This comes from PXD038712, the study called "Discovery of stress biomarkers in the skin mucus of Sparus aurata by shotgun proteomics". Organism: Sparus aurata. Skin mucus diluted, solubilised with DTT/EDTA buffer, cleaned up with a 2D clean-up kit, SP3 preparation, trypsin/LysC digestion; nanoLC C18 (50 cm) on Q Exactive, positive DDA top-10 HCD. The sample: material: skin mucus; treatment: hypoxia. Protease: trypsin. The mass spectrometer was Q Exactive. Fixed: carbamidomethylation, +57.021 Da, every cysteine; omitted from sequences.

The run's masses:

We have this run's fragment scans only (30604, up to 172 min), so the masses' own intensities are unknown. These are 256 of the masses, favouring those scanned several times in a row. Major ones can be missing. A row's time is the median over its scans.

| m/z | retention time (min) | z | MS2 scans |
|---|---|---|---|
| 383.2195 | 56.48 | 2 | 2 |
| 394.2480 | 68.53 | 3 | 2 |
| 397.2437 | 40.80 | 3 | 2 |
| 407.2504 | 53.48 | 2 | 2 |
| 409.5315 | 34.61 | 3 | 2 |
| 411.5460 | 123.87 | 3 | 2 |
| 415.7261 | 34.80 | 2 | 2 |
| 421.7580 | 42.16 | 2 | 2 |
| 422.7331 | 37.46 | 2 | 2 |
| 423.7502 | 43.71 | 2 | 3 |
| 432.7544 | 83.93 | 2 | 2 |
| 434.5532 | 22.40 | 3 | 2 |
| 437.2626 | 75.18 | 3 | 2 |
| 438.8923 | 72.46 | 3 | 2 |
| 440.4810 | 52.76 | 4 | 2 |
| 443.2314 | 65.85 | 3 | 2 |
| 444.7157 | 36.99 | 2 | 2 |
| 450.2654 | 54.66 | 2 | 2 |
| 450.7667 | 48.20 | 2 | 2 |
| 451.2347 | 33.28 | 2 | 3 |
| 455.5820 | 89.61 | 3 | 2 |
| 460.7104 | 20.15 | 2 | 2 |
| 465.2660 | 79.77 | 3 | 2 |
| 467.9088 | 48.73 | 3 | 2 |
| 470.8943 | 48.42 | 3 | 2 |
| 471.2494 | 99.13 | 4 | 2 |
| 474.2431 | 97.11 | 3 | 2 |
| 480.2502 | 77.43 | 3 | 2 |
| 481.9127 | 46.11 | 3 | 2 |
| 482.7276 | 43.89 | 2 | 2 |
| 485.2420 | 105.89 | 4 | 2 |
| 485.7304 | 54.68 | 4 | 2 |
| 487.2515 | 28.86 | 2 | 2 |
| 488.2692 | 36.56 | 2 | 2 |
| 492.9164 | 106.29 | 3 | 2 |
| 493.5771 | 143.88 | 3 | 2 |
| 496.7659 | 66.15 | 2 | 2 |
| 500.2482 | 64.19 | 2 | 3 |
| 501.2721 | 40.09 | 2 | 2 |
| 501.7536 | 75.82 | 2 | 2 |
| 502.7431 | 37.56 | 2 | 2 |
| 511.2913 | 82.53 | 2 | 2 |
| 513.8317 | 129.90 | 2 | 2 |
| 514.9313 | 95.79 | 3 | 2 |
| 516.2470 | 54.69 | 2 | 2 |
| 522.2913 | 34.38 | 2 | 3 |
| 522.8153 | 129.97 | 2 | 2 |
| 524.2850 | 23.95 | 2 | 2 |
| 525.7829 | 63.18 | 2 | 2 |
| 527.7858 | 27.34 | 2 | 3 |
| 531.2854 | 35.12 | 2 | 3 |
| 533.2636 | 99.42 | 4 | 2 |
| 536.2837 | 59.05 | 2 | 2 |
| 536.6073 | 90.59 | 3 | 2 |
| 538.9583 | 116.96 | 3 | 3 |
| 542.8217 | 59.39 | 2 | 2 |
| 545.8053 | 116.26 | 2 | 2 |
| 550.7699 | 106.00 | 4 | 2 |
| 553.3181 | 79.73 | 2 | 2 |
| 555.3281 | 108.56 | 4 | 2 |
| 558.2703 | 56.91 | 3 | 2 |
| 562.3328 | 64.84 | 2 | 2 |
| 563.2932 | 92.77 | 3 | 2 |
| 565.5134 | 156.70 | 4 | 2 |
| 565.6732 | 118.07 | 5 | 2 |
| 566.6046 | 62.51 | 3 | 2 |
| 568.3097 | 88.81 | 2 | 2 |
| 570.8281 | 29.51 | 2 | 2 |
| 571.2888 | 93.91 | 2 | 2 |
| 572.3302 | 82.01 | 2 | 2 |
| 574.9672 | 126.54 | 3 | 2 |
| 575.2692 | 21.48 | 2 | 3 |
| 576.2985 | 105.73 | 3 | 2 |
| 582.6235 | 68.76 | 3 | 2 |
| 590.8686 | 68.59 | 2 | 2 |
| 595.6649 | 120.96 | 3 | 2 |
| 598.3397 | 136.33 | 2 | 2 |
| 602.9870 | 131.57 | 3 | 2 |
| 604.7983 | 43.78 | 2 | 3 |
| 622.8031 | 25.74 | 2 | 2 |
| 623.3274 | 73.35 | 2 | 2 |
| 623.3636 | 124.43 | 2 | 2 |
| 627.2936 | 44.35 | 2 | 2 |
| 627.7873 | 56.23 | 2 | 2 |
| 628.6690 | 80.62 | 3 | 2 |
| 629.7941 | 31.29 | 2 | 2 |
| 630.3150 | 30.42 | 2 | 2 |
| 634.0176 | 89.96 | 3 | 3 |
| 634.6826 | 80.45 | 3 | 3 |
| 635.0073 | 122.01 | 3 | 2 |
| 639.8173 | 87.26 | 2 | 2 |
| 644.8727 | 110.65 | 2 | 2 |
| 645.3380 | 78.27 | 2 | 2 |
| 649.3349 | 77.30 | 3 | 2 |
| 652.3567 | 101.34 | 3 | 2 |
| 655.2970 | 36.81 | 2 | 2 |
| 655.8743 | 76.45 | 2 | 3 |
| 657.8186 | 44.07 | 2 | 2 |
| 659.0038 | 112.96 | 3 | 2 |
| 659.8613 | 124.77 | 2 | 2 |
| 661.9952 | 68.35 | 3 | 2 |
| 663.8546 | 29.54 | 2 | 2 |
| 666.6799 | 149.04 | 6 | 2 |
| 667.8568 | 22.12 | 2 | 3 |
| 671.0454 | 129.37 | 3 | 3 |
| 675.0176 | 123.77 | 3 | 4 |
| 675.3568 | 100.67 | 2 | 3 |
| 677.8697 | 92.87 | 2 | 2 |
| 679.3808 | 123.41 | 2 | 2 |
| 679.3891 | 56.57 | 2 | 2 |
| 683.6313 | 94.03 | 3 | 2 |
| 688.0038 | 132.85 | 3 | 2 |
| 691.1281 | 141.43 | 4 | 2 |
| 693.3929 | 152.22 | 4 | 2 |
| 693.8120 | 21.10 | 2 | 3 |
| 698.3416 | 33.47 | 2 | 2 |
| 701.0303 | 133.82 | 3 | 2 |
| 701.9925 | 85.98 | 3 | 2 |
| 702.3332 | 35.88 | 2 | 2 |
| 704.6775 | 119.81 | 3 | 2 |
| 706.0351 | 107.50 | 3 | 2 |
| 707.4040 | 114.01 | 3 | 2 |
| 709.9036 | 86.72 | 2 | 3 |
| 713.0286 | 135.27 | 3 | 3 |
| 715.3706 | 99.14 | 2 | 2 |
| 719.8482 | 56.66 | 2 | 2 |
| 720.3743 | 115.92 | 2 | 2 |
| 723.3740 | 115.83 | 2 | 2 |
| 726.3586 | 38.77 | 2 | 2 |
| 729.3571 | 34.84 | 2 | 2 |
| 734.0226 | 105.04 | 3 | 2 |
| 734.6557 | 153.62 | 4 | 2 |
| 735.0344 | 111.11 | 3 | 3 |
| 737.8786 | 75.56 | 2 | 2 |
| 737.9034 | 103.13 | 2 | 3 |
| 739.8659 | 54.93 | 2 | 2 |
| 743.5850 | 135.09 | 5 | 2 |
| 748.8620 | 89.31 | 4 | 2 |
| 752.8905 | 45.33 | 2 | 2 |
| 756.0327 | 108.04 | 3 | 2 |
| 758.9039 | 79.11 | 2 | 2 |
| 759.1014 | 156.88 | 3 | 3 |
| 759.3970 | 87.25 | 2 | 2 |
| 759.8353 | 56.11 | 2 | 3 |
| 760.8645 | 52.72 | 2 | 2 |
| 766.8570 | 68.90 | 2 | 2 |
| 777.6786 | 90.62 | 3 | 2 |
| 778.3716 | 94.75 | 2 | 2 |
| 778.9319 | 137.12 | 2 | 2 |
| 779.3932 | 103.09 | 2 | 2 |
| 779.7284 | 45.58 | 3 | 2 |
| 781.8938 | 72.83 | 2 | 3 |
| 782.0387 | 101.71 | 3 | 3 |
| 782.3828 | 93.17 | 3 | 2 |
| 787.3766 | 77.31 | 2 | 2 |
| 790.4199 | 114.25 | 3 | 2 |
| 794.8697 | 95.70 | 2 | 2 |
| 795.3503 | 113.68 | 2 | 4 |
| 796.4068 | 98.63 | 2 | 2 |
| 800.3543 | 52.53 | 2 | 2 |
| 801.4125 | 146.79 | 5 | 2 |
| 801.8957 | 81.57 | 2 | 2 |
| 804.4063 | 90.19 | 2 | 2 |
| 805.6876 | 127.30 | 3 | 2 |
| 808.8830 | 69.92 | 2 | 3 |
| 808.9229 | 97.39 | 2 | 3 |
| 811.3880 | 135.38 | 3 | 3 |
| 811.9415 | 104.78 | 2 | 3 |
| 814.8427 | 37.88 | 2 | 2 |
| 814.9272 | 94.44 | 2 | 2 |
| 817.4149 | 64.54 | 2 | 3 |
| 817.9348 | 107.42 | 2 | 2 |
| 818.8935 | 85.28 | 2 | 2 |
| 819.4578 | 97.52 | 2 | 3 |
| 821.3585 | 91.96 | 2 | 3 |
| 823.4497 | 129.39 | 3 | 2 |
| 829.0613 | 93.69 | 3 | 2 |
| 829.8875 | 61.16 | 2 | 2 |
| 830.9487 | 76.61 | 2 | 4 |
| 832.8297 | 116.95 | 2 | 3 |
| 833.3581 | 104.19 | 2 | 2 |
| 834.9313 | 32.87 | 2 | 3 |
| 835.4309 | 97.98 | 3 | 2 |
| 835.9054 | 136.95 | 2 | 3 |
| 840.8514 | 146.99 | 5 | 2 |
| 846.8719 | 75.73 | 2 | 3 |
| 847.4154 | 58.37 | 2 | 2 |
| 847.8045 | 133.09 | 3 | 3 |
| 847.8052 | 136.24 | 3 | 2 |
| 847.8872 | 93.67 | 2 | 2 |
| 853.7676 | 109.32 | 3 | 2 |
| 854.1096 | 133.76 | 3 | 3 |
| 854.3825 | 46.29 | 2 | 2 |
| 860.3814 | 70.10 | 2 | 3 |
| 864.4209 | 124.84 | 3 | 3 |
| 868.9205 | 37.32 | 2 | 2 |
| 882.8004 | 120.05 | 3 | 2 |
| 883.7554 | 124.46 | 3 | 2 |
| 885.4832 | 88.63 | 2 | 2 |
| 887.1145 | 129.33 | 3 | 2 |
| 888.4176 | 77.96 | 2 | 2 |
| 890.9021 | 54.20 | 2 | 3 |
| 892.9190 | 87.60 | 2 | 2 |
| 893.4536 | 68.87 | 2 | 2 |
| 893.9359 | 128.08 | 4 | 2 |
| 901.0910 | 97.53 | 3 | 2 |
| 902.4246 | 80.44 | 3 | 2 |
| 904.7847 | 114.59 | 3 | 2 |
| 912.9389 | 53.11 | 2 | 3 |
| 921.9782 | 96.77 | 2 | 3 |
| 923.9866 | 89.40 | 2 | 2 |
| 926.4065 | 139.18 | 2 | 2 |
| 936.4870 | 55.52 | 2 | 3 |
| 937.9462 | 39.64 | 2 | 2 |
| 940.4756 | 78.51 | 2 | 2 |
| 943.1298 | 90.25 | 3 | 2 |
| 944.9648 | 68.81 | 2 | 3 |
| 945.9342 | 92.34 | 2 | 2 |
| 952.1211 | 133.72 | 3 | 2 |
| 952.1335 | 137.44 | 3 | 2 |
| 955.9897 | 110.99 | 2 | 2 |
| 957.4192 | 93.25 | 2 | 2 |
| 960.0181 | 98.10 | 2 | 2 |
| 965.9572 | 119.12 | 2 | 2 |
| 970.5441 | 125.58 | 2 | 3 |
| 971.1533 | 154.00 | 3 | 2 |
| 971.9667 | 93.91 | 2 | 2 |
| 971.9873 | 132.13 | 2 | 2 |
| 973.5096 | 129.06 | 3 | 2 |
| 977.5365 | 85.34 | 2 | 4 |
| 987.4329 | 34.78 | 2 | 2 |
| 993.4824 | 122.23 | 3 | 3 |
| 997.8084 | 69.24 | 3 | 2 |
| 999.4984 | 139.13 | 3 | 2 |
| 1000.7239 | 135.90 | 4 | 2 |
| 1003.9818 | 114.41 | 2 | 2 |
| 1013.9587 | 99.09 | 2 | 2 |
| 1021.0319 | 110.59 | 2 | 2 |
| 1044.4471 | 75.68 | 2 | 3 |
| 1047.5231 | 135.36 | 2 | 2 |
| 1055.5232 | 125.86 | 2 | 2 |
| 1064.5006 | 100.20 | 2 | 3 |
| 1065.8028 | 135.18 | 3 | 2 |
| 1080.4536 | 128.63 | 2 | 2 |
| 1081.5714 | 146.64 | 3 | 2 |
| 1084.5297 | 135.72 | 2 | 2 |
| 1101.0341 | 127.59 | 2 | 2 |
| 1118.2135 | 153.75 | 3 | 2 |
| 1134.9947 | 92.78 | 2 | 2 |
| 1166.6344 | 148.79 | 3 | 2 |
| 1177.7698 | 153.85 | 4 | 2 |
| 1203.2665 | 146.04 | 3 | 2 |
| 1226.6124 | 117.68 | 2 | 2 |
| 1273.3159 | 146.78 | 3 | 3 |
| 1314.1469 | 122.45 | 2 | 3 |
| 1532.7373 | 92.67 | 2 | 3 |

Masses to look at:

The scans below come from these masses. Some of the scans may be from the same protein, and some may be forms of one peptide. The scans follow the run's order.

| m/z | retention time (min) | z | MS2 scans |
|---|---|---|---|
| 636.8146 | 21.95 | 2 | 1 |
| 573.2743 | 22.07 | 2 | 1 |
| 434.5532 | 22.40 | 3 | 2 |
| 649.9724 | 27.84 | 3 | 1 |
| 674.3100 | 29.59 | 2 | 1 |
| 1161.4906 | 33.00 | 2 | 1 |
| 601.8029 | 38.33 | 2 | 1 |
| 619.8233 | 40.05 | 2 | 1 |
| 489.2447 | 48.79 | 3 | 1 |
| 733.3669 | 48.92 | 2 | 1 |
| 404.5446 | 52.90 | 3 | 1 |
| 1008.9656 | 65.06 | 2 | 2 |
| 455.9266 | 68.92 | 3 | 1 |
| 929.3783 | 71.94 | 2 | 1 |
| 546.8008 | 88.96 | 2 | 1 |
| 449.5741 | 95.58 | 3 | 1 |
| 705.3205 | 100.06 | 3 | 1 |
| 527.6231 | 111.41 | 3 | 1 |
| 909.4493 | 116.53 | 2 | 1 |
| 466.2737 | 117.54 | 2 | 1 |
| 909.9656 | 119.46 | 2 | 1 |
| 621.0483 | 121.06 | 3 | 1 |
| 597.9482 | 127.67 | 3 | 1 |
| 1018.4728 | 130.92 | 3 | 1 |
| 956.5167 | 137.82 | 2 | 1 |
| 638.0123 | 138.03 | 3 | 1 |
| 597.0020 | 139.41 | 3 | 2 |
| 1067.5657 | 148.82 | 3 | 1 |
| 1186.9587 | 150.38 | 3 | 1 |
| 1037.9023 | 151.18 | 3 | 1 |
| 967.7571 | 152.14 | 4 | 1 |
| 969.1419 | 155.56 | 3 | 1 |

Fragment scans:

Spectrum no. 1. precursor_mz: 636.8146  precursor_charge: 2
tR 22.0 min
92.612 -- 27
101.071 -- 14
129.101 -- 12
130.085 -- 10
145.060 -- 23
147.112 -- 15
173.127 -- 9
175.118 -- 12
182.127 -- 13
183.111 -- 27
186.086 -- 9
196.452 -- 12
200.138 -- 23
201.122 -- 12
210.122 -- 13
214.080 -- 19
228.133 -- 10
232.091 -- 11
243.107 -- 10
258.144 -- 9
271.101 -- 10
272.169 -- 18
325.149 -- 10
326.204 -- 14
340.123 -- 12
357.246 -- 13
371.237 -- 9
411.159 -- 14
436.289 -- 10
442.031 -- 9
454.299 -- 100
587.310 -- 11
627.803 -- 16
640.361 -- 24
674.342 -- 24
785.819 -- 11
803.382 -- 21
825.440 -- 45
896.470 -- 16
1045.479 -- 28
Fragment ions:
175.12 y1
272.17 y2
371.24 y3
587.31 y5
674.34 y6
803.38 y7
1045.48 y9
228.13 b2
210.12 b2-H2O
325.15 b3-NH3
101.07 a1
200.14 a2
627.80 prec-H2O 2+
Likeliest peptide: QVNQESSEVPR
Est. probability: 0.98
Apparently also in the isolation window: SGSGSAGQGEPPIK, charge 2, m/z 636.31; its peaks: b2 145.06, y1 147.11, b3 232.09, y3 357.25, y4 454.30, y6 640.36, y8 825.44, y9 896.47

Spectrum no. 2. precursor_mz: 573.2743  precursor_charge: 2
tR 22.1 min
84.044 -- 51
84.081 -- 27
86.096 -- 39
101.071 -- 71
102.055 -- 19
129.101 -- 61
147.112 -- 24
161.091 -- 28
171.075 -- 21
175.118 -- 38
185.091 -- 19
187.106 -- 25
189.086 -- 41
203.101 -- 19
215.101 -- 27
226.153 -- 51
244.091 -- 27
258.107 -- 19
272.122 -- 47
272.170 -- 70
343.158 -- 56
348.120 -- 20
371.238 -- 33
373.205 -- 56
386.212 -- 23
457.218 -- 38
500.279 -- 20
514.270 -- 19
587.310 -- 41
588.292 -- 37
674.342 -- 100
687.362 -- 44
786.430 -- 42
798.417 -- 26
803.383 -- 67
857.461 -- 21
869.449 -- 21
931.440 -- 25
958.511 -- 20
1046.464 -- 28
Fragment ions:
175.12 y1
272.17 y2
371.24 y3
500.28 y4
587.31 y5
674.34 y6
803.38 y7
931.44 y8
1046.46 y9
215.10 b2
343.16 b3
457.22 y8-H2O 2+
187.11 a2
84.04 Imm-E-H2O
101.07 Imm-Q
102.06 Imm-E
Likeliest peptide: VDQESSEVPR
Est. probability: 0.99

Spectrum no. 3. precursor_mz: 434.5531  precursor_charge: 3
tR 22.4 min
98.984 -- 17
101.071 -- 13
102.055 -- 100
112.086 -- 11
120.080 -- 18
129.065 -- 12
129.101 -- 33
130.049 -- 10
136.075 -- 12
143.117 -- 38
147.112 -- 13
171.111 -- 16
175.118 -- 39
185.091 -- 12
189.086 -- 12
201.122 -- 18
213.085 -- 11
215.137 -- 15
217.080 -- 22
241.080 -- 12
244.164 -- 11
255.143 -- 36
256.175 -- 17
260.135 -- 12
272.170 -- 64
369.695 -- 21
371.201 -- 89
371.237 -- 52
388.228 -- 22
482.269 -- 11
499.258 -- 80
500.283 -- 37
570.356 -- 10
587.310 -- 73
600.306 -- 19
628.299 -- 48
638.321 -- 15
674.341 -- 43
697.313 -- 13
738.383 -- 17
Relative to scan 2, this peptide measures about 156.10 Da heavier. Shared peaks include scan 2's y1, y2, y3, y4, y5 and y6. Moved by the same mass: scan 2's b2 to 371.20 (b3 here), b3 to 499.26 (b4 here).
Fragment ions:
175.12 y1
272.17 y2
371.24 y3
500.28 y4
587.31 y5
674.34 y6
256.18 b2
371.20 b3
499.26 b4
628.30 b5
255.14 y2-NH3
482.27 y4-H2O
120.08 b2-NH3 2+
600.31 a5
189.09 int. ES-CO
217.08 int. ES
101.07 Imm-Q
102.06 Imm-E
112.09 Imm-R-NH3
Likeliest peptide: RVDQESSEVPR
Est. probability: 0.99

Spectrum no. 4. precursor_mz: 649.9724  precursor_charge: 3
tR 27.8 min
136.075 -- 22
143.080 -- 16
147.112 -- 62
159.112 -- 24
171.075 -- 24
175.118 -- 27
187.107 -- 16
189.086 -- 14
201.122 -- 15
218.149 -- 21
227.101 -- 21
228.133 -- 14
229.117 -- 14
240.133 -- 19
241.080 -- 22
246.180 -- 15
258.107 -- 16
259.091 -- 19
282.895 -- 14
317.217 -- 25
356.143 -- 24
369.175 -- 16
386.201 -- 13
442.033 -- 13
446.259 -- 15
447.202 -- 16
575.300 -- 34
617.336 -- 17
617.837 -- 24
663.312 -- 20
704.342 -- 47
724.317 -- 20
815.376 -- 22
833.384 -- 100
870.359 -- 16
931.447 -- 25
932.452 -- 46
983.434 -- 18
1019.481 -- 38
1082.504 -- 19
Fragment ions:
147.11 y1
246.18 y2
317.22 y3
159.11 y3 2+
446.26 y4
575.30 y5
704.34 y6
833.38 y7
932.45 y8
1019.48 y9
386.20 b3
815.38 y7-H2O
240.13 b2-NH3
369.18 b3-NH3
724.32 b6-NH3
171.08 int. ST-H2O
187.11 int. SV
189.09 int. ST
201.12 int. VE-CO
227.10 int. EP
229.12 int. VE
241.08 int. EE-H2O
259.09 int. EE
356.14 int. EPE
Likeliest peptide: QKEPEESTSVEEEEAVK
Est. probability: 0.99

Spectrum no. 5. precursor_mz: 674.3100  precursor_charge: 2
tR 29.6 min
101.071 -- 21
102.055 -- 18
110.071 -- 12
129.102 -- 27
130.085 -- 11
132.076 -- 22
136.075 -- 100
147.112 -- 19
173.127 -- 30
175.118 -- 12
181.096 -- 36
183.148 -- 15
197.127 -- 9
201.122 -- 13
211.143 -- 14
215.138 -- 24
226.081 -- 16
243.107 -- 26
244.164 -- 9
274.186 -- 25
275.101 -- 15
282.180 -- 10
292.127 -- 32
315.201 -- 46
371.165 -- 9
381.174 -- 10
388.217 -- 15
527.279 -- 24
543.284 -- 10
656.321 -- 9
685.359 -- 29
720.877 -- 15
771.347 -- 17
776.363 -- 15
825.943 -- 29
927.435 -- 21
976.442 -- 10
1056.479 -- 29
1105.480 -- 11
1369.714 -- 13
Fragment ions:
147.11 y1
315.20 y3
527.28 y5
656.32 y6
771.35 y7
927.44 y9
1056.48 y10
292.13 b2
129.10 y1-H2O
130.09 y1-NH3
201.12 y2-NH3
275.10 b2-NH3
381.17 int. PDPA
101.07 Imm-Q
102.06 Imm-E
136.08 Imm-Y
Likeliest peptide: YQEGVDEPDPAK
Est. probability: 0.99

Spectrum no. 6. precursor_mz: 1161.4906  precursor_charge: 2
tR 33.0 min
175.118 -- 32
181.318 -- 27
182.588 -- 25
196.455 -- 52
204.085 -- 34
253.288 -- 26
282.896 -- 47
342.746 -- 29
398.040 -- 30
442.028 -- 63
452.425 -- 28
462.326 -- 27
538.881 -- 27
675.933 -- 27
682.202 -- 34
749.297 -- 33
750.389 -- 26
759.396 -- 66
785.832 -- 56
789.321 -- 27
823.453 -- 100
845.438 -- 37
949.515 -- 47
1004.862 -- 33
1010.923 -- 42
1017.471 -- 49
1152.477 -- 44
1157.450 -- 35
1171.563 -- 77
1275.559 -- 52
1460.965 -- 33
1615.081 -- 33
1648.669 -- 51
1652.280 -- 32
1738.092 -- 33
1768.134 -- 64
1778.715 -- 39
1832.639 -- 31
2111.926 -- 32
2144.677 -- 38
Fragment ions:
175.12 y1
759.40 y7
1017.47 y9
1275.56 y11
1648.67 y14
1010.92 y17 2+
789.32 b7
1152.48 prec-H2O 2+
Likeliest peptide: SVDDKEDEEEEEEGPVTETR
Est. probability: 0.90

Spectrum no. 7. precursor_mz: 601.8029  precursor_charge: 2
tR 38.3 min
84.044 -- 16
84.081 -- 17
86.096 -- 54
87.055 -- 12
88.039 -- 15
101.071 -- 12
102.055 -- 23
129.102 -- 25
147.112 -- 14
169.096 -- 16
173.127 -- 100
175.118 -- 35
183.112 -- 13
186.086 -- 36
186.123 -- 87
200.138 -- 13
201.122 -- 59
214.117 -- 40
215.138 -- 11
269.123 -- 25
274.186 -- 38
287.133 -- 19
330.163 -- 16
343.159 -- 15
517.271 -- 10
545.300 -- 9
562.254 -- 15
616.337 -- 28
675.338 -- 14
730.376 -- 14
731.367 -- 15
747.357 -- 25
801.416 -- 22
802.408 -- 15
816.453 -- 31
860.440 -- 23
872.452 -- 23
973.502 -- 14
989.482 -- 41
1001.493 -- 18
Fragment ions:
175.12 y1
274.19 y2
747.36 y6
860.44 y7
989.48 y8
214.12 b2
343.16 b3
87.06 a1
186.12 a2
84.04 Imm-E-H2O
86.10 Imm-L/I
88.04 Imm-D
101.07 Imm-Q
102.06 Imm-E
Likeliest peptide: NVELTQEDVR
Est. probability: 0.98
Apparently also in the isolation window: SLEAANAQLER, charge 2, m/z 601.31; its peaks: b2 201.12, b3 330.16, y4 545.30, y5 616.34, y6 730.38, y7 801.42, y8 872.45, y9 1001.49

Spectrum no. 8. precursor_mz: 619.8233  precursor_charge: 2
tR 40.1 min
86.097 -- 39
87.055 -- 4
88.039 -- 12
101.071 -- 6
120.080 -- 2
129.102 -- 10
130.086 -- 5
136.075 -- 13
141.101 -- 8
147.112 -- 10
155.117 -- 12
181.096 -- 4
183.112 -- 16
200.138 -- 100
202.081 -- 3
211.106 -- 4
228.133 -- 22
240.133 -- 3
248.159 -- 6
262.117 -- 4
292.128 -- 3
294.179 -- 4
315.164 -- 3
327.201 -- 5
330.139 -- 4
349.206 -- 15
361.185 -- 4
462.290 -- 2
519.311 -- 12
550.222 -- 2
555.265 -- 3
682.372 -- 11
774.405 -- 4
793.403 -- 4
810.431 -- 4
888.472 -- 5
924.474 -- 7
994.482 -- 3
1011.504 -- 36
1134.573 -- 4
Fragment ions:
147.11 y1
248.16 y2
349.21 y3
462.29 y4
519.31 y5
682.37 y6
810.43 y7
924.47 y8
1011.50 y9
228.13 b2
315.16 b3
129.10 y1-H2O
130.09 y1-NH3
793.40 y7-NH3
994.48 y9-NH3
211.11 b2-NH3
87.06 a1
200.14 a2
202.08 int. SN
292.13 int. QY
330.14 int. SNQ
86.10 Imm-L/I
101.07 Imm-Q
136.08 Imm-Y
Likeliest peptide: NISNQYGITTK
Est. probability: 0.99

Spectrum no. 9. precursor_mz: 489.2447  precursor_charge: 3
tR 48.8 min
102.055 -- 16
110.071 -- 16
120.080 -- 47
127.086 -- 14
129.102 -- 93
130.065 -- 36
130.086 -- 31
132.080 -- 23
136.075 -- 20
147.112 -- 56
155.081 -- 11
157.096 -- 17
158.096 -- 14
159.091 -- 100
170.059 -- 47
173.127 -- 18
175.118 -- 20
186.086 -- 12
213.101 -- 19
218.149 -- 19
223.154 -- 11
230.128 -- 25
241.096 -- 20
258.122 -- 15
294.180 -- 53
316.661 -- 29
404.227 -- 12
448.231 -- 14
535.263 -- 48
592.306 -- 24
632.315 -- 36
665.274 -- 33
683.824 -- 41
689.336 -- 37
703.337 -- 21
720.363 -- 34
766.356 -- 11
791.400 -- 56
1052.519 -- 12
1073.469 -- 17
Fragment ions:
147.11 y1
294.18 y2
766.36 y6
1052.52 y9
683.82 y13 2+
157.10 b2
130.09 y1-NH3
129.10 a2
186.09 int. GGA
102.06 Imm-E
120.08 Imm-F
Likeliest peptide: VGGAEGTKLDEDFK
Est. probability: 0.90

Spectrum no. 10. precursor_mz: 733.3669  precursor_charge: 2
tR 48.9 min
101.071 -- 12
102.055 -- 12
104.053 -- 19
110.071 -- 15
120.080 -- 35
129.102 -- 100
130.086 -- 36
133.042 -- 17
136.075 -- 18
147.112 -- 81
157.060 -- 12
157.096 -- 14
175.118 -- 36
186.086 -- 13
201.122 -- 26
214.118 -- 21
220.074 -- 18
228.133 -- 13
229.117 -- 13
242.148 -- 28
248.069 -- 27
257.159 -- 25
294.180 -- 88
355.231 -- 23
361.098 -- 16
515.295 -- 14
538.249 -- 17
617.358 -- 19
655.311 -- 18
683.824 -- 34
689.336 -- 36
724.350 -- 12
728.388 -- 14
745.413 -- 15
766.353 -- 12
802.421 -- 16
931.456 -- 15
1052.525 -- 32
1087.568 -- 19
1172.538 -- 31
Same neutral mass as scan 9, at another charge and at about the same time. The peaks in common include that scan's b2, y1, y2, y6, y9 and y13 2+.
Fragment ions:
147.11 y1
294.18 y2
538.25 y4
766.35 y6
1052.53 y9
655.31 y12 2+
683.82 y13 2+
157.10 b2
214.12 b3
1172.54 b12
130.09 y1-NH3
129.10 a2
724.35 prec-H2O 2+
186.09 int. GGA
201.12 int. LD-CO
229.12 int. LD
102.06 Imm-E
120.08 Imm-F
Likeliest peptide: VGGAEGTKLDEDFK
Est. probability: 0.90

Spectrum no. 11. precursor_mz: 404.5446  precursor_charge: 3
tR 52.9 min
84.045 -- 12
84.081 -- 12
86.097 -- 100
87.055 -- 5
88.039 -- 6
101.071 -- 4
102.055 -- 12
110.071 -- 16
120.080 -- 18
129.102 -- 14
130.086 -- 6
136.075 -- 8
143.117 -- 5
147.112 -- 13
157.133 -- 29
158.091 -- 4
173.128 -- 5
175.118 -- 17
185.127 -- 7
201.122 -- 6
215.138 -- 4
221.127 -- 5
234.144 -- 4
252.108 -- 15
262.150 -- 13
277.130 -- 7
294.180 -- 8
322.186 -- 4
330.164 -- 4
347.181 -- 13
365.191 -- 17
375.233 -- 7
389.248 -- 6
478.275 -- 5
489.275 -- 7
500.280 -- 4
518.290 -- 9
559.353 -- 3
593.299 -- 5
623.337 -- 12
Fragment ions:
175.12 y1
262.15 y2
375.23 y3
489.28 y4
252.11 b2
365.19 b3
478.28 b4
593.30 b5
158.09 y1-NH3
347.18 b3-H2O
173.13 int. LS-CO
201.12 int. LS
84.05 Imm-E-H2O
86.10 Imm-L/I
87.06 Imm-N
88.04 Imm-D
102.06 Imm-E
110.07 Imm-H
Likeliest peptide: HNLLDENLSR with an M+1 precursor
Est. probability: 0.90

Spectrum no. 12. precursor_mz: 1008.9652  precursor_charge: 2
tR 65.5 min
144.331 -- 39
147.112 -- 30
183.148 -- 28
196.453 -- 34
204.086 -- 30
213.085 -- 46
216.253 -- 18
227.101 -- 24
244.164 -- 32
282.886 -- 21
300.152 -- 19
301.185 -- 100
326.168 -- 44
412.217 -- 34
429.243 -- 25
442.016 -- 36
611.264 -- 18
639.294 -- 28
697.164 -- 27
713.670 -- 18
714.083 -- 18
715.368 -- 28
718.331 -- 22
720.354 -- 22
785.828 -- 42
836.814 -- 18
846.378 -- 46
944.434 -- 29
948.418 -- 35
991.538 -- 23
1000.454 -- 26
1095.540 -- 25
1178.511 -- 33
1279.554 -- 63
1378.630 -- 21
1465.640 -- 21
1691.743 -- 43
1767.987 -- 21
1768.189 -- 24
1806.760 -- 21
Fragment ions:
147.11 y1
301.19 y3
429.24 y4
718.33 y7
948.42 y9
1178.51 y11
1279.55 y12
1378.63 y13
1691.74 y16
846.38 y16 2+
1806.76 y17
326.17 b3
639.29 b6
412.22 y4-NH3
720.35 b7-H2O
183.15 a2
1000.45 prec-NH3 2+
213.09 int. PD
227.10 int. PE
Likeliest peptide: LPDPESVTTETESSDQPGK
Est. probability: 0.99

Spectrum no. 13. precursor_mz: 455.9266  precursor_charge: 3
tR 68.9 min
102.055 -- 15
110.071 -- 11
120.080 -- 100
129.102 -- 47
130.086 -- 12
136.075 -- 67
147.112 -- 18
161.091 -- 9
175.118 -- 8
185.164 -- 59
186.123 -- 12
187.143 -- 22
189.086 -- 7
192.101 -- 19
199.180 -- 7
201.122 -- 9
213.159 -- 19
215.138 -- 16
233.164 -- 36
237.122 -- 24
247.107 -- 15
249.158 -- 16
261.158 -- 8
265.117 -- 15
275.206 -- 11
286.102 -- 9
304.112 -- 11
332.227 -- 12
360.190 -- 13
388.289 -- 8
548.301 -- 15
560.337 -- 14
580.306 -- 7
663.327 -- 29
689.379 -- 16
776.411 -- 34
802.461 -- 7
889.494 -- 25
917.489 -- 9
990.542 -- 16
Fragment ions:
147.11 y1
275.21 y2
332.23 y3
548.30 y5
663.33 y6
776.41 y7
889.49 y8
990.54 y9
213.16 b2
129.10 y1-H2O
130.09 y1-NH3
185.16 a2
102.06 Imm-E
136.08 Imm-Y
Likeliest peptide: VLYTLLDSEGKK
Est. probability: 0.99
Apparently also in the isolation window: FLTSDIEGDIKK, charge 3, m/z 455.91; its peaks: b2 261.16, y3 388.29, y5 560.34, y6 689.38, y7 802.46, y8 917.49

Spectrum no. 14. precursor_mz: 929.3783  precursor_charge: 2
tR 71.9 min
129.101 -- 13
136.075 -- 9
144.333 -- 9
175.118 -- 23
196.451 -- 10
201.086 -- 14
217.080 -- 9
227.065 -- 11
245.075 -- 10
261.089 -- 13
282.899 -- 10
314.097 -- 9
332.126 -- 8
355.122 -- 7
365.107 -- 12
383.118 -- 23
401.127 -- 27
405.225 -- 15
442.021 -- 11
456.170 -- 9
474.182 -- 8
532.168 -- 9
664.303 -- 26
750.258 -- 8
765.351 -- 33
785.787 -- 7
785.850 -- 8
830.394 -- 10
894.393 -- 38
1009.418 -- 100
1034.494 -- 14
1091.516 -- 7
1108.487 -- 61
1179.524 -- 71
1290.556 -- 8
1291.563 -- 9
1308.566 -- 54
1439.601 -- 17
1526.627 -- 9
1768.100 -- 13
Fragment ions:
175.12 y1
405.23 y3
664.30 y6
765.35 y7
894.39 y8
1009.42 y9
1108.49 y10
1179.52 y11
1308.57 y12
1439.60 y13
1526.63 y14
245.08 b2
750.26 b7
1290.56 y12-H2O
227.07 b2-H2O
314.10 b3-H2O
401.13 b4-H2O
532.17 b5-H2O
217.08 a2
201.09 int. EA
261.09 int. ME
332.13 int. MEA
1291.56 y12-H2O M+1
Likeliest peptide: EDSSMEAVDETGSDMVR
Est. probability: 0.99

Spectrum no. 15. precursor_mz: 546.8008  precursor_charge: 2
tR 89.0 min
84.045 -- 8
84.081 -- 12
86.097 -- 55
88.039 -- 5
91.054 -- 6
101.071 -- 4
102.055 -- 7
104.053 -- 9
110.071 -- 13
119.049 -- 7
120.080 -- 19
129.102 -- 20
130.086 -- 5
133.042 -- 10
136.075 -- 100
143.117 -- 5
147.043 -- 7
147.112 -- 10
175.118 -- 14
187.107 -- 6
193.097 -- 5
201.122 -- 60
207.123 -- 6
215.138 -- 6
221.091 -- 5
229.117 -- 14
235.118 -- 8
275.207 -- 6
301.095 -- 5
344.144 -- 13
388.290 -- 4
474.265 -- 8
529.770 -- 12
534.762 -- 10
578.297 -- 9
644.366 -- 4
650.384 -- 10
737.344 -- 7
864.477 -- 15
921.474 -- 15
Fragment ions:
147.11 y1
275.21 y2
388.29 y3
650.38 y5
864.48 y7
229.12 b2
344.14 b3
129.10 y1-H2O
130.09 y1-NH3
88.04 a1
201.12 a2
84.08 Imm-K-NH3
86.10 Imm-L/I
120.08 Imm-F
Likeliest peptide: DLDVFDLKK
Est. probability: 0.99

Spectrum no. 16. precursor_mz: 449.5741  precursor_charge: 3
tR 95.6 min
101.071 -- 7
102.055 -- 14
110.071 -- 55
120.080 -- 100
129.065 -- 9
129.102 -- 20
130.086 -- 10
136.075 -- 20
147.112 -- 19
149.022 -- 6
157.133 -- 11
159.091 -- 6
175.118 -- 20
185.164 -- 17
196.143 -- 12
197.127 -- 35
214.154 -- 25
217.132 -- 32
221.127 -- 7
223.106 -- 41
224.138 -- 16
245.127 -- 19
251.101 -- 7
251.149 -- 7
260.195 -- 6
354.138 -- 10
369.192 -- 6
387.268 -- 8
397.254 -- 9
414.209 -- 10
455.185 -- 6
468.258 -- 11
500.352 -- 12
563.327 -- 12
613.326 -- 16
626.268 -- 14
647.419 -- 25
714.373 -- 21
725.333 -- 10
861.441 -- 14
Fragment ions:
147.11 y1
260.20 y2
397.25 y3
613.33 y5
714.37 y6
861.44 y7
369.19 y9 3+
129.10 y1-H2O
130.09 y1-NH3
224.14 b2-H2O
468.26 b4-H2O
101.07 a1
214.15 a2
217.13 int. PF-CO
245.13 int. PF
251.15 int. HI
354.14 int. SEH
455.19 int. TSEH
102.06 Imm-E
110.07 Imm-H
120.08 Imm-F
Likeliest peptide: QLPFFTSEHIK
Est. probability: 0.99

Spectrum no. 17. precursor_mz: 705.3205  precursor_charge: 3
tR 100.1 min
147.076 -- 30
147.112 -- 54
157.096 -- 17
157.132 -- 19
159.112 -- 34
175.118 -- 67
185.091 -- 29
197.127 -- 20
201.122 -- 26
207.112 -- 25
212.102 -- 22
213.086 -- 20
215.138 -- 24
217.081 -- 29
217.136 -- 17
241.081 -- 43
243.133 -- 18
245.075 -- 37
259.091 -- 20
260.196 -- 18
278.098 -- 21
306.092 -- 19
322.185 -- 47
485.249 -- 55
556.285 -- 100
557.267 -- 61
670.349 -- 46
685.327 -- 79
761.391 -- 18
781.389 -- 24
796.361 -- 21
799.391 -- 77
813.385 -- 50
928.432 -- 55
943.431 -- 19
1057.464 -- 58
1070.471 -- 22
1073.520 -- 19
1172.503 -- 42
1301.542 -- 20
Fragment ions:
175.12 y1
322.19 y2
485.25 y3
556.29 y4
685.33 y5
813.39 y6
557.27 b5
670.35 b6
799.39 b7
928.43 b8
1172.50 b10
1301.54 b11
796.36 y6-NH3
1057.46 prec 2+
215.14 int. IE-CO
217.08 int. ED-CO
241.08 int. EE-H2O
243.13 int. IE
245.08 int. ED
259.09 int. EE
Likeliest peptide: GIRDDIEEEDEQEAYFR
Est. probability: 0.90

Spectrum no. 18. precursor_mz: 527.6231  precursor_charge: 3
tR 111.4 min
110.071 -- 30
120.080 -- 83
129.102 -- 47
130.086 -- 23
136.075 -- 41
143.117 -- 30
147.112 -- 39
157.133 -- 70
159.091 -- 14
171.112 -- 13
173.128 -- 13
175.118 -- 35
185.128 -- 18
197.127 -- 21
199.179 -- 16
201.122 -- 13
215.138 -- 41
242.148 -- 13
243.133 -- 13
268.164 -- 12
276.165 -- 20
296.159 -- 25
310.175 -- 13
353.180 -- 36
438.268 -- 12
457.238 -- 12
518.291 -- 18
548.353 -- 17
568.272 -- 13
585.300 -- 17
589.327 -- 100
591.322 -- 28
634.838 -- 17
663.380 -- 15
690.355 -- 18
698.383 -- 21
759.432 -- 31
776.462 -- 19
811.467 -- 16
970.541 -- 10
Fragment ions:
175.12 y1
548.35 y4
663.38 y5
776.46 y6
970.54 y8
591.32 y10 2+
634.84 y11 2+
185.13 b2
759.43 y6-NH3
690.36 y12-NH3 2+
296.16 b3-NH3
157.13 a2
110.07 Imm-H
120.08 Imm-F
Likeliest peptide: ALQSPNGHLDLFLR
Est. probability: 0.99

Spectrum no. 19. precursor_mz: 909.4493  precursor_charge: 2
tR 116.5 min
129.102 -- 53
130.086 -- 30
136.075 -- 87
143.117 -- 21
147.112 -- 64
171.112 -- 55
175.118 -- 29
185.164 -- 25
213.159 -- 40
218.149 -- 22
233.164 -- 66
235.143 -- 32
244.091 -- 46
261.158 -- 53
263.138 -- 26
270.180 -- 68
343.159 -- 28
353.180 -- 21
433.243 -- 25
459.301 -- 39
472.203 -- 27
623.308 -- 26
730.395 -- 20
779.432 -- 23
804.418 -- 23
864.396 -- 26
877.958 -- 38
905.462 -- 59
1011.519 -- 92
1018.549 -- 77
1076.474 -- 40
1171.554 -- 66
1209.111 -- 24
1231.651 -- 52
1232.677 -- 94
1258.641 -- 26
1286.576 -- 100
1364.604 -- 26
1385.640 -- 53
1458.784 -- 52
Fragment ions:
175.12 y1
1011.52 y9
1171.55 y10
1286.58 y11
1385.64 y12
171.11 b2
270.18 b3
433.24 b4
143.12 a2
136.08 Imm-Y
Likeliest peptide: VAVYVDCPAGTLSFYR
Est. probability: 0.90

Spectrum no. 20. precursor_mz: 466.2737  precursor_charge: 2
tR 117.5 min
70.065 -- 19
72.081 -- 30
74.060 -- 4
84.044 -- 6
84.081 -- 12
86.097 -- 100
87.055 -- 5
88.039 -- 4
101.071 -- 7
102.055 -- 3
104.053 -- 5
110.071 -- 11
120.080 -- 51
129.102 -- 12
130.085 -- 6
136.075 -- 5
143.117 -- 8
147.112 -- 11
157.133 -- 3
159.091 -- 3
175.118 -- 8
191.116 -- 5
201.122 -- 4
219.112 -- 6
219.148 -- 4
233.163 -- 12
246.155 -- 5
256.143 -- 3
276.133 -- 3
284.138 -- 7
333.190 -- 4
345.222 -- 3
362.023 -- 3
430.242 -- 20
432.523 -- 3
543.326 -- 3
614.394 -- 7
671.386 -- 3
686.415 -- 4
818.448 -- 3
Fragment ions:
147.11 y1
333.19 y2
430.24 y3
543.33 y4
671.39 y5
818.45 y6
129.10 y1-H2O
130.09 y1-NH3
233.16 a2
256.14 int. PW-CO
276.13 int. FQ
284.14 int. PW
70.07 Imm-P
84.04 Imm-Q-NH3
84.08 Imm-K-NH3
86.10 Imm-L/I
101.07 Imm-Q
120.08 Imm-F
159.09 Imm-W
Likeliest peptide: LFQIPWK
Est. probability: 0.95

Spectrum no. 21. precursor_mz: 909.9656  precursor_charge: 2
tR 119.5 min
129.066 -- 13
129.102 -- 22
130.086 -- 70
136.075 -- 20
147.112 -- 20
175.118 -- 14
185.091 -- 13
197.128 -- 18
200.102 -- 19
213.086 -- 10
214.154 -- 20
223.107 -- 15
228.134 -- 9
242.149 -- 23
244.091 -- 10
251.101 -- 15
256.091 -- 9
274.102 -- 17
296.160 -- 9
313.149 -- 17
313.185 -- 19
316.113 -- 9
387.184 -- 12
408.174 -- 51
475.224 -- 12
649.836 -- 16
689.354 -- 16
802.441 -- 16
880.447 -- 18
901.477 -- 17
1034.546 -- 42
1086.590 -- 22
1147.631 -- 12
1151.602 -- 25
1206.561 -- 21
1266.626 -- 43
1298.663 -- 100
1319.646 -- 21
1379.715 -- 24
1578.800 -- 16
Fragment ions:
147.11 y1
1206.56 y10
1319.65 y11
274.10 b3
387.18 b4
129.10 y1-H2O
130.09 y1-NH3
256.09 b3-H2O
Likeliest peptide: ASDLLLEQCASLEELK
Est. probability: 0.90

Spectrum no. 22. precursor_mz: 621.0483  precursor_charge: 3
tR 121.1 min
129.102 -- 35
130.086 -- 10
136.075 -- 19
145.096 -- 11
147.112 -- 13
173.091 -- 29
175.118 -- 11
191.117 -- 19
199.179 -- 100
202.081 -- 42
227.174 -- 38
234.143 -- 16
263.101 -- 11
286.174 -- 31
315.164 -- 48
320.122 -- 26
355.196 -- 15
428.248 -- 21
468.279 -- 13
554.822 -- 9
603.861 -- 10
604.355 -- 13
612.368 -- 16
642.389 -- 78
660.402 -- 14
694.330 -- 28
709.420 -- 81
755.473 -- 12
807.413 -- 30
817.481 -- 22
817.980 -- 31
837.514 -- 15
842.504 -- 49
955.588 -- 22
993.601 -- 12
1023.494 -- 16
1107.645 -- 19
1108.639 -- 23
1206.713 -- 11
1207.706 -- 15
Fragment ions: none
Likeliest peptide: no reliable match

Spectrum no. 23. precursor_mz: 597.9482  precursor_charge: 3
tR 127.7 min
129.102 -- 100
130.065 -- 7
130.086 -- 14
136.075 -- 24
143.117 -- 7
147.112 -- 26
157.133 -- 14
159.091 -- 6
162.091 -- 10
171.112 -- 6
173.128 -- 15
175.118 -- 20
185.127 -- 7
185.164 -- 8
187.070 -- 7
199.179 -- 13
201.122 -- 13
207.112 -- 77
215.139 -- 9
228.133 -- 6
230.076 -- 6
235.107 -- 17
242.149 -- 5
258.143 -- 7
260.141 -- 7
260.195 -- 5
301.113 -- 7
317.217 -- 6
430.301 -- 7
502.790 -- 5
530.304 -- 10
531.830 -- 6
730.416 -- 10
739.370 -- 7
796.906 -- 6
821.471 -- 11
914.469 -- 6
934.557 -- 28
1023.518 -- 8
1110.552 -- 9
Fragment ions:
147.11 y1
1023.52 y8
1110.55 y9
235.11 b2
129.10 y1-H2O
130.09 y1-NH3
258.14 y2-NH3
207.11 a2
301.11 int. ADN
136.08 Imm-Y
Likeliest peptide: SFADNFSSYTHFLQK
Est. probability: 0.90
Apparently also in the isolation window: MKLDYILGLK, charge 2, m/z 597.35; its peaks: b2 260.14, y2 260.20, y3 317.22, y4 430.30, y7 821.47, y8 934.56

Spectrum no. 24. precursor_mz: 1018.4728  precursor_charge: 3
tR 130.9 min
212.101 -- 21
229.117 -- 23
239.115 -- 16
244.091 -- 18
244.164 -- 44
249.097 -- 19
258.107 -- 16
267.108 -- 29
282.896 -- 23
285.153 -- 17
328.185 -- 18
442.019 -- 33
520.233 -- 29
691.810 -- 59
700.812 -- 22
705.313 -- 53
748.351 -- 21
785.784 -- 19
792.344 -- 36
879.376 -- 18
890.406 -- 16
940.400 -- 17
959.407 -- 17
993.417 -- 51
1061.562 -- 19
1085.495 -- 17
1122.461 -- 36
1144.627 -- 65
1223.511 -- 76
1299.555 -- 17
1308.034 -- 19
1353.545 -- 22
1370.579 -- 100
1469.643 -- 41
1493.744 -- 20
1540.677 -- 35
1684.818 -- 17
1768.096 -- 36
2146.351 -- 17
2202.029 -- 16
Fragment ions:
520.23 y4
705.31 y6
792.34 y7
879.38 y8
993.42 y9
1122.46 y10
1223.51 y11
1370.58 y12
1469.64 y13
1540.68 y14
267.11 b2
700.81 b13 2+
1353.55 y12-NH3
249.10 b2-H2O
940.40 b8-H2O
691.81 b13-H2O 2+
748.35 b14-H2O 2+
239.12 a2
244.09 int. EN
Likeliest peptide: EHPFTMQSVGGQTLAVFTENSSGQSEER
Est. probability: 0.90

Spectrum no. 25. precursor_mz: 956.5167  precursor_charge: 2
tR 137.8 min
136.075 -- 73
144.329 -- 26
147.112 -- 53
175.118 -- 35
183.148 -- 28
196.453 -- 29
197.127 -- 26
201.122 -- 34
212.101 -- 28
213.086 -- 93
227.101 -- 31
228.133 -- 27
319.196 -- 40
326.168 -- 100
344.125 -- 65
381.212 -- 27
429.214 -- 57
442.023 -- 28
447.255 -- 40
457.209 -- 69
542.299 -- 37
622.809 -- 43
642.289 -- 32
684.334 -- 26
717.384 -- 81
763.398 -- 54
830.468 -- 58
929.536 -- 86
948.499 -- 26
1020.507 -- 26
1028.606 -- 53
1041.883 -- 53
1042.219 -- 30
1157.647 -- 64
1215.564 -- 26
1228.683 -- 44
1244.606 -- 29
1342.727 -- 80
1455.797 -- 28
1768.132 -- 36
Fragment ions:
147.11 y1
319.20 y3
447.26 y4
717.38 y7
830.47 y8
929.54 y9
1028.61 y10
1157.65 y11
1228.68 y12
1342.73 y13
1455.80 y14
326.17 b3
457.21 b4
684.33 b6
201.12 y2-NH3
183.15 a2
429.21 a4
213.09 int. PD
228.13 int. LN
344.13 int. PDM
642.29 int. PDMLNA
Likeliest peptide: LPDMLNAEVVLGNVQTAK
Est. probability: 0.99

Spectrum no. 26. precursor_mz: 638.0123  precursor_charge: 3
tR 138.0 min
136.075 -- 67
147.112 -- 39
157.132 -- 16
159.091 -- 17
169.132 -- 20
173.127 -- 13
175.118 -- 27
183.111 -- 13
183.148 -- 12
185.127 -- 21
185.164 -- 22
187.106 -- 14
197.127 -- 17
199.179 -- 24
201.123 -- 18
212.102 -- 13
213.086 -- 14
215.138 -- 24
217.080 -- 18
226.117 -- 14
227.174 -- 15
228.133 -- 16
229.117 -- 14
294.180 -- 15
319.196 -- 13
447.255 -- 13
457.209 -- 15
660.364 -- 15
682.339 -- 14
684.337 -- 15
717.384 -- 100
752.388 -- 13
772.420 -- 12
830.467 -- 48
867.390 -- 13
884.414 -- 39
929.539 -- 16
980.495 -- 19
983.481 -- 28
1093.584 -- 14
The same neutral mass as scan 25, at another charge and at about the same time. Recurring here: that scan's b4, b6, y1, y3, y4, y7, y8 and y9.
Fragment ions:
147.11 y1
319.20 y3
447.26 y4
660.36 y6
717.38 y7
830.47 y8
929.54 y9
457.21 b4
684.34 b6
884.41 b8
983.48 b9
201.12 y2-NH3
867.39 b8-NH3
183.15 a2
213.09 int. PD
228.13 int. LN
229.12 int. EV
Likeliest peptide: LPDMLNAEVVLGNVQTAK
Est. probability: 0.99

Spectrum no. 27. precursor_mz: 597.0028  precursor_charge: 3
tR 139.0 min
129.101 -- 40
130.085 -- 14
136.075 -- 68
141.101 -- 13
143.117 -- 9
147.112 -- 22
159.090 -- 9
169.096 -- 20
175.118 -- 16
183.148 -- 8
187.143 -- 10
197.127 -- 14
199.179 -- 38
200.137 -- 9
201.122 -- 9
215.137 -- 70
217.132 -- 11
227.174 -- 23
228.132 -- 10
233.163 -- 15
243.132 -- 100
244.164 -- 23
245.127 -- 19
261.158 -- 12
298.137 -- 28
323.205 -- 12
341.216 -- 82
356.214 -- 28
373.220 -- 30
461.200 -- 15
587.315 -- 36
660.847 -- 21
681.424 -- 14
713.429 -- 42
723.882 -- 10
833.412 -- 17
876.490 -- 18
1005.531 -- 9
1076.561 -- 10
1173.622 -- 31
Fragment ions:
147.11 y1
244.16 y2
341.22 y3
876.49 y7
1005.53 y8
587.32 y10 2+
660.85 y11 2+
243.13 b2
356.21 b3
1076.56 b9
129.10 y1-H2O
130.09 y1-NH3
323.21 y3-H2O
215.14 a2
141.10 int. PA-CO
169.10 int. PA
199.18 int. II-CO
217.13 int. FP-CO
227.17 int. II
233.16 int. IF-CO
245.13 int. FP
261.16 int. IF
298.14 int. PAE
373.22 int. PFK
461.20 int. PAEY
136.08 Imm-Y
Likeliest peptide: IEIIFPAEYPFKPPK
Est. probability: 0.99

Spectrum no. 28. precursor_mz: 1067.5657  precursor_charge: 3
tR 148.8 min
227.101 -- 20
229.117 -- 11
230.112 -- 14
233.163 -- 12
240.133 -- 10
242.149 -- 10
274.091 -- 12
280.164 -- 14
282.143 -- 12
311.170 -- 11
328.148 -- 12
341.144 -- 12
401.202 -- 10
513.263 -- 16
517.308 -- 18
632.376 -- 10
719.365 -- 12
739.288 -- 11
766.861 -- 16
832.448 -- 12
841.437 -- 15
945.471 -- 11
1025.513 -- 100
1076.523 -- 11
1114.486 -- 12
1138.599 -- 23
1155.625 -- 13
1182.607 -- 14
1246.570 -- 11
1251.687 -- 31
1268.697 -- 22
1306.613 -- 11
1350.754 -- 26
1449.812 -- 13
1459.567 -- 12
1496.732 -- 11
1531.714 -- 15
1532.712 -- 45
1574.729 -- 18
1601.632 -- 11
Fragment ions:
1025.51 y9
513.26 y9 2+
1138.60 y10
1251.69 y11
1350.75 y12
1449.81 y13
739.29 b7-NH3
341.14 int. PEN
Likeliest peptide: SVDPENNPTLSEVLQQVVLLPESVHMAVR
Est. probability: 0.60
Not ruled out: something unlisted (0.40)

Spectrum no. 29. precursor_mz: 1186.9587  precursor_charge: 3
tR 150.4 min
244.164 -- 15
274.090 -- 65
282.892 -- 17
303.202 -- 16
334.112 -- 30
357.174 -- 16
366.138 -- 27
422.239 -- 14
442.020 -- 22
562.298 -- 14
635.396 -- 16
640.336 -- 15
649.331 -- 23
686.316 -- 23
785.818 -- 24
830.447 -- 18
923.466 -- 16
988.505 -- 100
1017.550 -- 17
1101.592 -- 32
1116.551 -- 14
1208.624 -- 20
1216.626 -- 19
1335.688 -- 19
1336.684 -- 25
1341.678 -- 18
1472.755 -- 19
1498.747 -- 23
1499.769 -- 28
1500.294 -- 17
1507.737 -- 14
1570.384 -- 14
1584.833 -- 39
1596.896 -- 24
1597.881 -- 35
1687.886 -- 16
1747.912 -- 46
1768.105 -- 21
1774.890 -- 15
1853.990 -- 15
Fragment ions:
303.20 y3
562.30 y5
649.33 y6
988.51 y9
1101.59 y10
1584.83 y14
357.17 b4
1335.69 b13
1498.75 b14
1774.89 b16
686.32 int. PIESQM
1336.68 b13 M+1
Likeliest peptide: GEGILITSHGELQYYLSLLNQQLPIESQMVGK
Est. probability: 0.90

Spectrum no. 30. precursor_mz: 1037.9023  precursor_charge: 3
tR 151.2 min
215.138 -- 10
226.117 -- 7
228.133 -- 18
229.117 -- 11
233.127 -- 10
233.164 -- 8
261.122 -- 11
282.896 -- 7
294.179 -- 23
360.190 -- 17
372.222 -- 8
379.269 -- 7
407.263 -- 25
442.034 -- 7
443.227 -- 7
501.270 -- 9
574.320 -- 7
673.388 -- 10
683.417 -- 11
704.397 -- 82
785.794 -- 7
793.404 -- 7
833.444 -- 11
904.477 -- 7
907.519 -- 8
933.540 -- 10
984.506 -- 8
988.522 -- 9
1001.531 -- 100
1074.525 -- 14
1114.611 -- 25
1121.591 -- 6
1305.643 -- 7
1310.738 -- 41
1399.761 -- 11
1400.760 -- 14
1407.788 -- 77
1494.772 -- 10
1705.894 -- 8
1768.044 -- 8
Fragment ions:
833.44 y8
904.48 y9
1001.53 y10
501.27 y10 2+
1114.61 y11
1310.74 y13
1407.79 y14
704.40 y14 2+
933.54 b8
984.51 y10-NH3
233.16 a2
215.14 int. TL
233.13 int. PY-CO
261.12 int. PY
294.18 int. PPV
360.19 int. PYV
407.26 int. PPVI
574.32 int. PYVTL
673.39 int. PYVTLV
Likeliest peptide: LFPYVTLVLTEQNWPPVIPATATGLSQR
Est. probability: 0.90

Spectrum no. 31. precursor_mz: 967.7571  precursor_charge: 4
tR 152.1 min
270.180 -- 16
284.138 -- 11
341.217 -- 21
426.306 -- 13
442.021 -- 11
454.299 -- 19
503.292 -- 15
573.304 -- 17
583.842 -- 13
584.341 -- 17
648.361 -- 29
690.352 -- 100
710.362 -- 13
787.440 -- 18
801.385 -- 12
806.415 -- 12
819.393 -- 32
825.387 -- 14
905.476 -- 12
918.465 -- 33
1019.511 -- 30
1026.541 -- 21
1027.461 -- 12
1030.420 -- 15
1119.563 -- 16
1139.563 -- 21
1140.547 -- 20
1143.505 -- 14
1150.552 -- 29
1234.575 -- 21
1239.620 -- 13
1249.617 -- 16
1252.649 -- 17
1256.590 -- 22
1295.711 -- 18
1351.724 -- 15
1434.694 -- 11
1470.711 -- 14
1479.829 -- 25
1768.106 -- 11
Fragment ions:
690.35 y7
819.39 y8
918.47 y9
1019.51 y10
1150.55 y11
1249.62 y12
270.18 b3
341.22 b4
454.30 b5
583.84 b12 2+
1295.71 b13
648.36 b13 2+
1479.83 b15
801.39 y8-H2O
426.31 a5
284.14 int. PW
710.36 int. PWANQI
584.34 b12 2+ M+1
Likeliest peptide: VGLAIKPGTTVEELAPWANQIDMALVMTVEPGFGGQK
Est. probability: 0.90

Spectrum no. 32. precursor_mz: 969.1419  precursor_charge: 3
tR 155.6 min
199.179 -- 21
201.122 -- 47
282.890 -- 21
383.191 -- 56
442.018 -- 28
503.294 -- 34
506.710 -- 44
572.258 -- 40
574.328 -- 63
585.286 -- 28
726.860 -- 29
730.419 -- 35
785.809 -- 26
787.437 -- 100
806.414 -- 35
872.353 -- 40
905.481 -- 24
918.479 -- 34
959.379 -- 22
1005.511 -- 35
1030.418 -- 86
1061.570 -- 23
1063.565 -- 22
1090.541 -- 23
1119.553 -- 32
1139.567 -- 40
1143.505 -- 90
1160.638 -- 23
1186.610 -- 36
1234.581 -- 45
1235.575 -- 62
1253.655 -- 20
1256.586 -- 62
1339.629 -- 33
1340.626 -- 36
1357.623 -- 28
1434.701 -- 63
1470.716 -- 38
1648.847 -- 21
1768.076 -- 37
Fragment ions: none
Likeliest peptide: unassigned

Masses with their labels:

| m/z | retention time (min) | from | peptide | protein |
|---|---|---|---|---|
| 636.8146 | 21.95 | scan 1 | QVNQESSEVPR | a variant or close relative of B30.2/SPRY domain-containing protein (A0A671WV91) |
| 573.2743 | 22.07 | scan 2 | VDQESSEVPR | B30.2/SPRY domain-containing protein (A0A671WV91) |
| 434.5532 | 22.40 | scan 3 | RVDQESSEVPR | a variant or close relative of B30.2/SPRY domain-containing protein (A0A671WV91) |
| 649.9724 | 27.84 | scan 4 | QKEPEESTSVEEEEAVK | Trichohyalin-like (A0A671TIU8) |
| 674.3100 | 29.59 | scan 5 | YQEGVDEPDPAK | IRF5 |
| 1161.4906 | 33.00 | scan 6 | SVDDKEDEEEEEEGPVTETR | Trichohyalin-like (A0A671TIU8) |
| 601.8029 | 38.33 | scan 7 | NVELTQEDVR | SNRNP200 |
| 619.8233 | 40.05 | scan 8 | NISNQYGITTK | SCRN3 |
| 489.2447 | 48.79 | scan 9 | VGGAEGTKLDEDFK | SH3GL1 |
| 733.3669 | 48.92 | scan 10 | VGGAEGTKLDEDFK | SH3GL1 |
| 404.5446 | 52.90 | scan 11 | HNLLDENLSR with an M+1 precursor | Desmoplakin b (A0A671W225) |
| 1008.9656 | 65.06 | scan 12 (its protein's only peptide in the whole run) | LPDPESVTTETESSDQPGK | NCBP3 (rests on one peptide) |
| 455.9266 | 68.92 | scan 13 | VLYTLLDSEGKK | Receptor-interacting serine/threonine-protein kinase 3-like (A0A671YB67) |
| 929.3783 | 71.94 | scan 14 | EDSSMEAVDETGSDMVR | Trichohyalin-like (A0A671TIU8) |
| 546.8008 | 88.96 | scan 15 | DLDVFDLKK | B30.2/SPRY domain-containing protein (A0A671WV91) |
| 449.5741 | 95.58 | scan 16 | QLPFFTSEHIK | SNRNP200 |
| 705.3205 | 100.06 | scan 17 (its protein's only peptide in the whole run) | GIRDDIEEEDEQEAYFR | DDX42 (rests on one peptide) |
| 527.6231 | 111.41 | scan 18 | ALQSPNGHLDLFLR | B30.2/SPRY domain-containing protein (A0A671WV91) |
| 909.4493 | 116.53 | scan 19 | VAVYVDCPAGTLSFYR | B30.2/SPRY domain-containing protein (A0A671WV91) |
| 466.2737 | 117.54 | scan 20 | LFQIPWK | IRF5 |
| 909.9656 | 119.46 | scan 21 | ASDLLLEQCASLEELK | SELENOO |
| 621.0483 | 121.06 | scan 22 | unknown | - |
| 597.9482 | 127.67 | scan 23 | SFADNFSSYTHFLQK | PPP1R21 |
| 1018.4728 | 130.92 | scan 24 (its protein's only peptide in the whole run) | EHPFTMQSVGGQTLAVFTENSSGQSEER | GTF2F2 (rests on one peptide) |
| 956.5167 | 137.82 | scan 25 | LPDMLNAEVVLGNVQTAK | SNRNP200 |
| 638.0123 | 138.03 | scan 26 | LPDMLNAEVVLGNVQTAK | SNRNP200 |
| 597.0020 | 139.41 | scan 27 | IEIIFPAEYPFKPPK | ube2l3a |
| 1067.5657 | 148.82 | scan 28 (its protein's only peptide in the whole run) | SVDPENNPTLSEVLQQVVLLPESVHMAVR (uncertain) | TNPO3, if the peptide is right (rests on one peptide) |
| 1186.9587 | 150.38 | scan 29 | GEGILITSHGELQYYLSLLNQQLPIESQMVGK | SNRNP200 |
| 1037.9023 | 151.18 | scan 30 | LFPYVTLVLTEQNWPPVIPATATGLSQR | FAM151A |
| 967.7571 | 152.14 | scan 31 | VGLAIKPGTTVEELAPWANQIDMALVMTVEPGFGGQK | RPEL1 |
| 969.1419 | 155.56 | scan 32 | unknown | - |

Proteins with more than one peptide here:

- Scans 1, 2, 3, 15, 18 and 19: 6 peptides of B30.2/SPRY domain-containing protein (LOC115577963, A0A671WV91) or of its close relatives.
- Scans 4, 6 and 14: 3 peptides of Trichohyalin-like (LOC115580185, A0A671TIU8). These scans cover residues 1176-1195, 1562-1578 and 2399-2415 of its 2747 residues.
- Scans 5 and 20: 2 peptides of Interferon regulatory factor 5 (IRF5, A0A671UDC3). These scans cover residues 35-41 and 67-78 of its 485 residues.
- Scans 7, 16, 25, 26 and 29: 4 peptides of U5 small nuclear ribonucleoprotein 200 kDa helicase (SNRNP200, A0A671XRR3). These scans cover residues 636-645, 863-912 and 1960-1970 of its 2136 residues.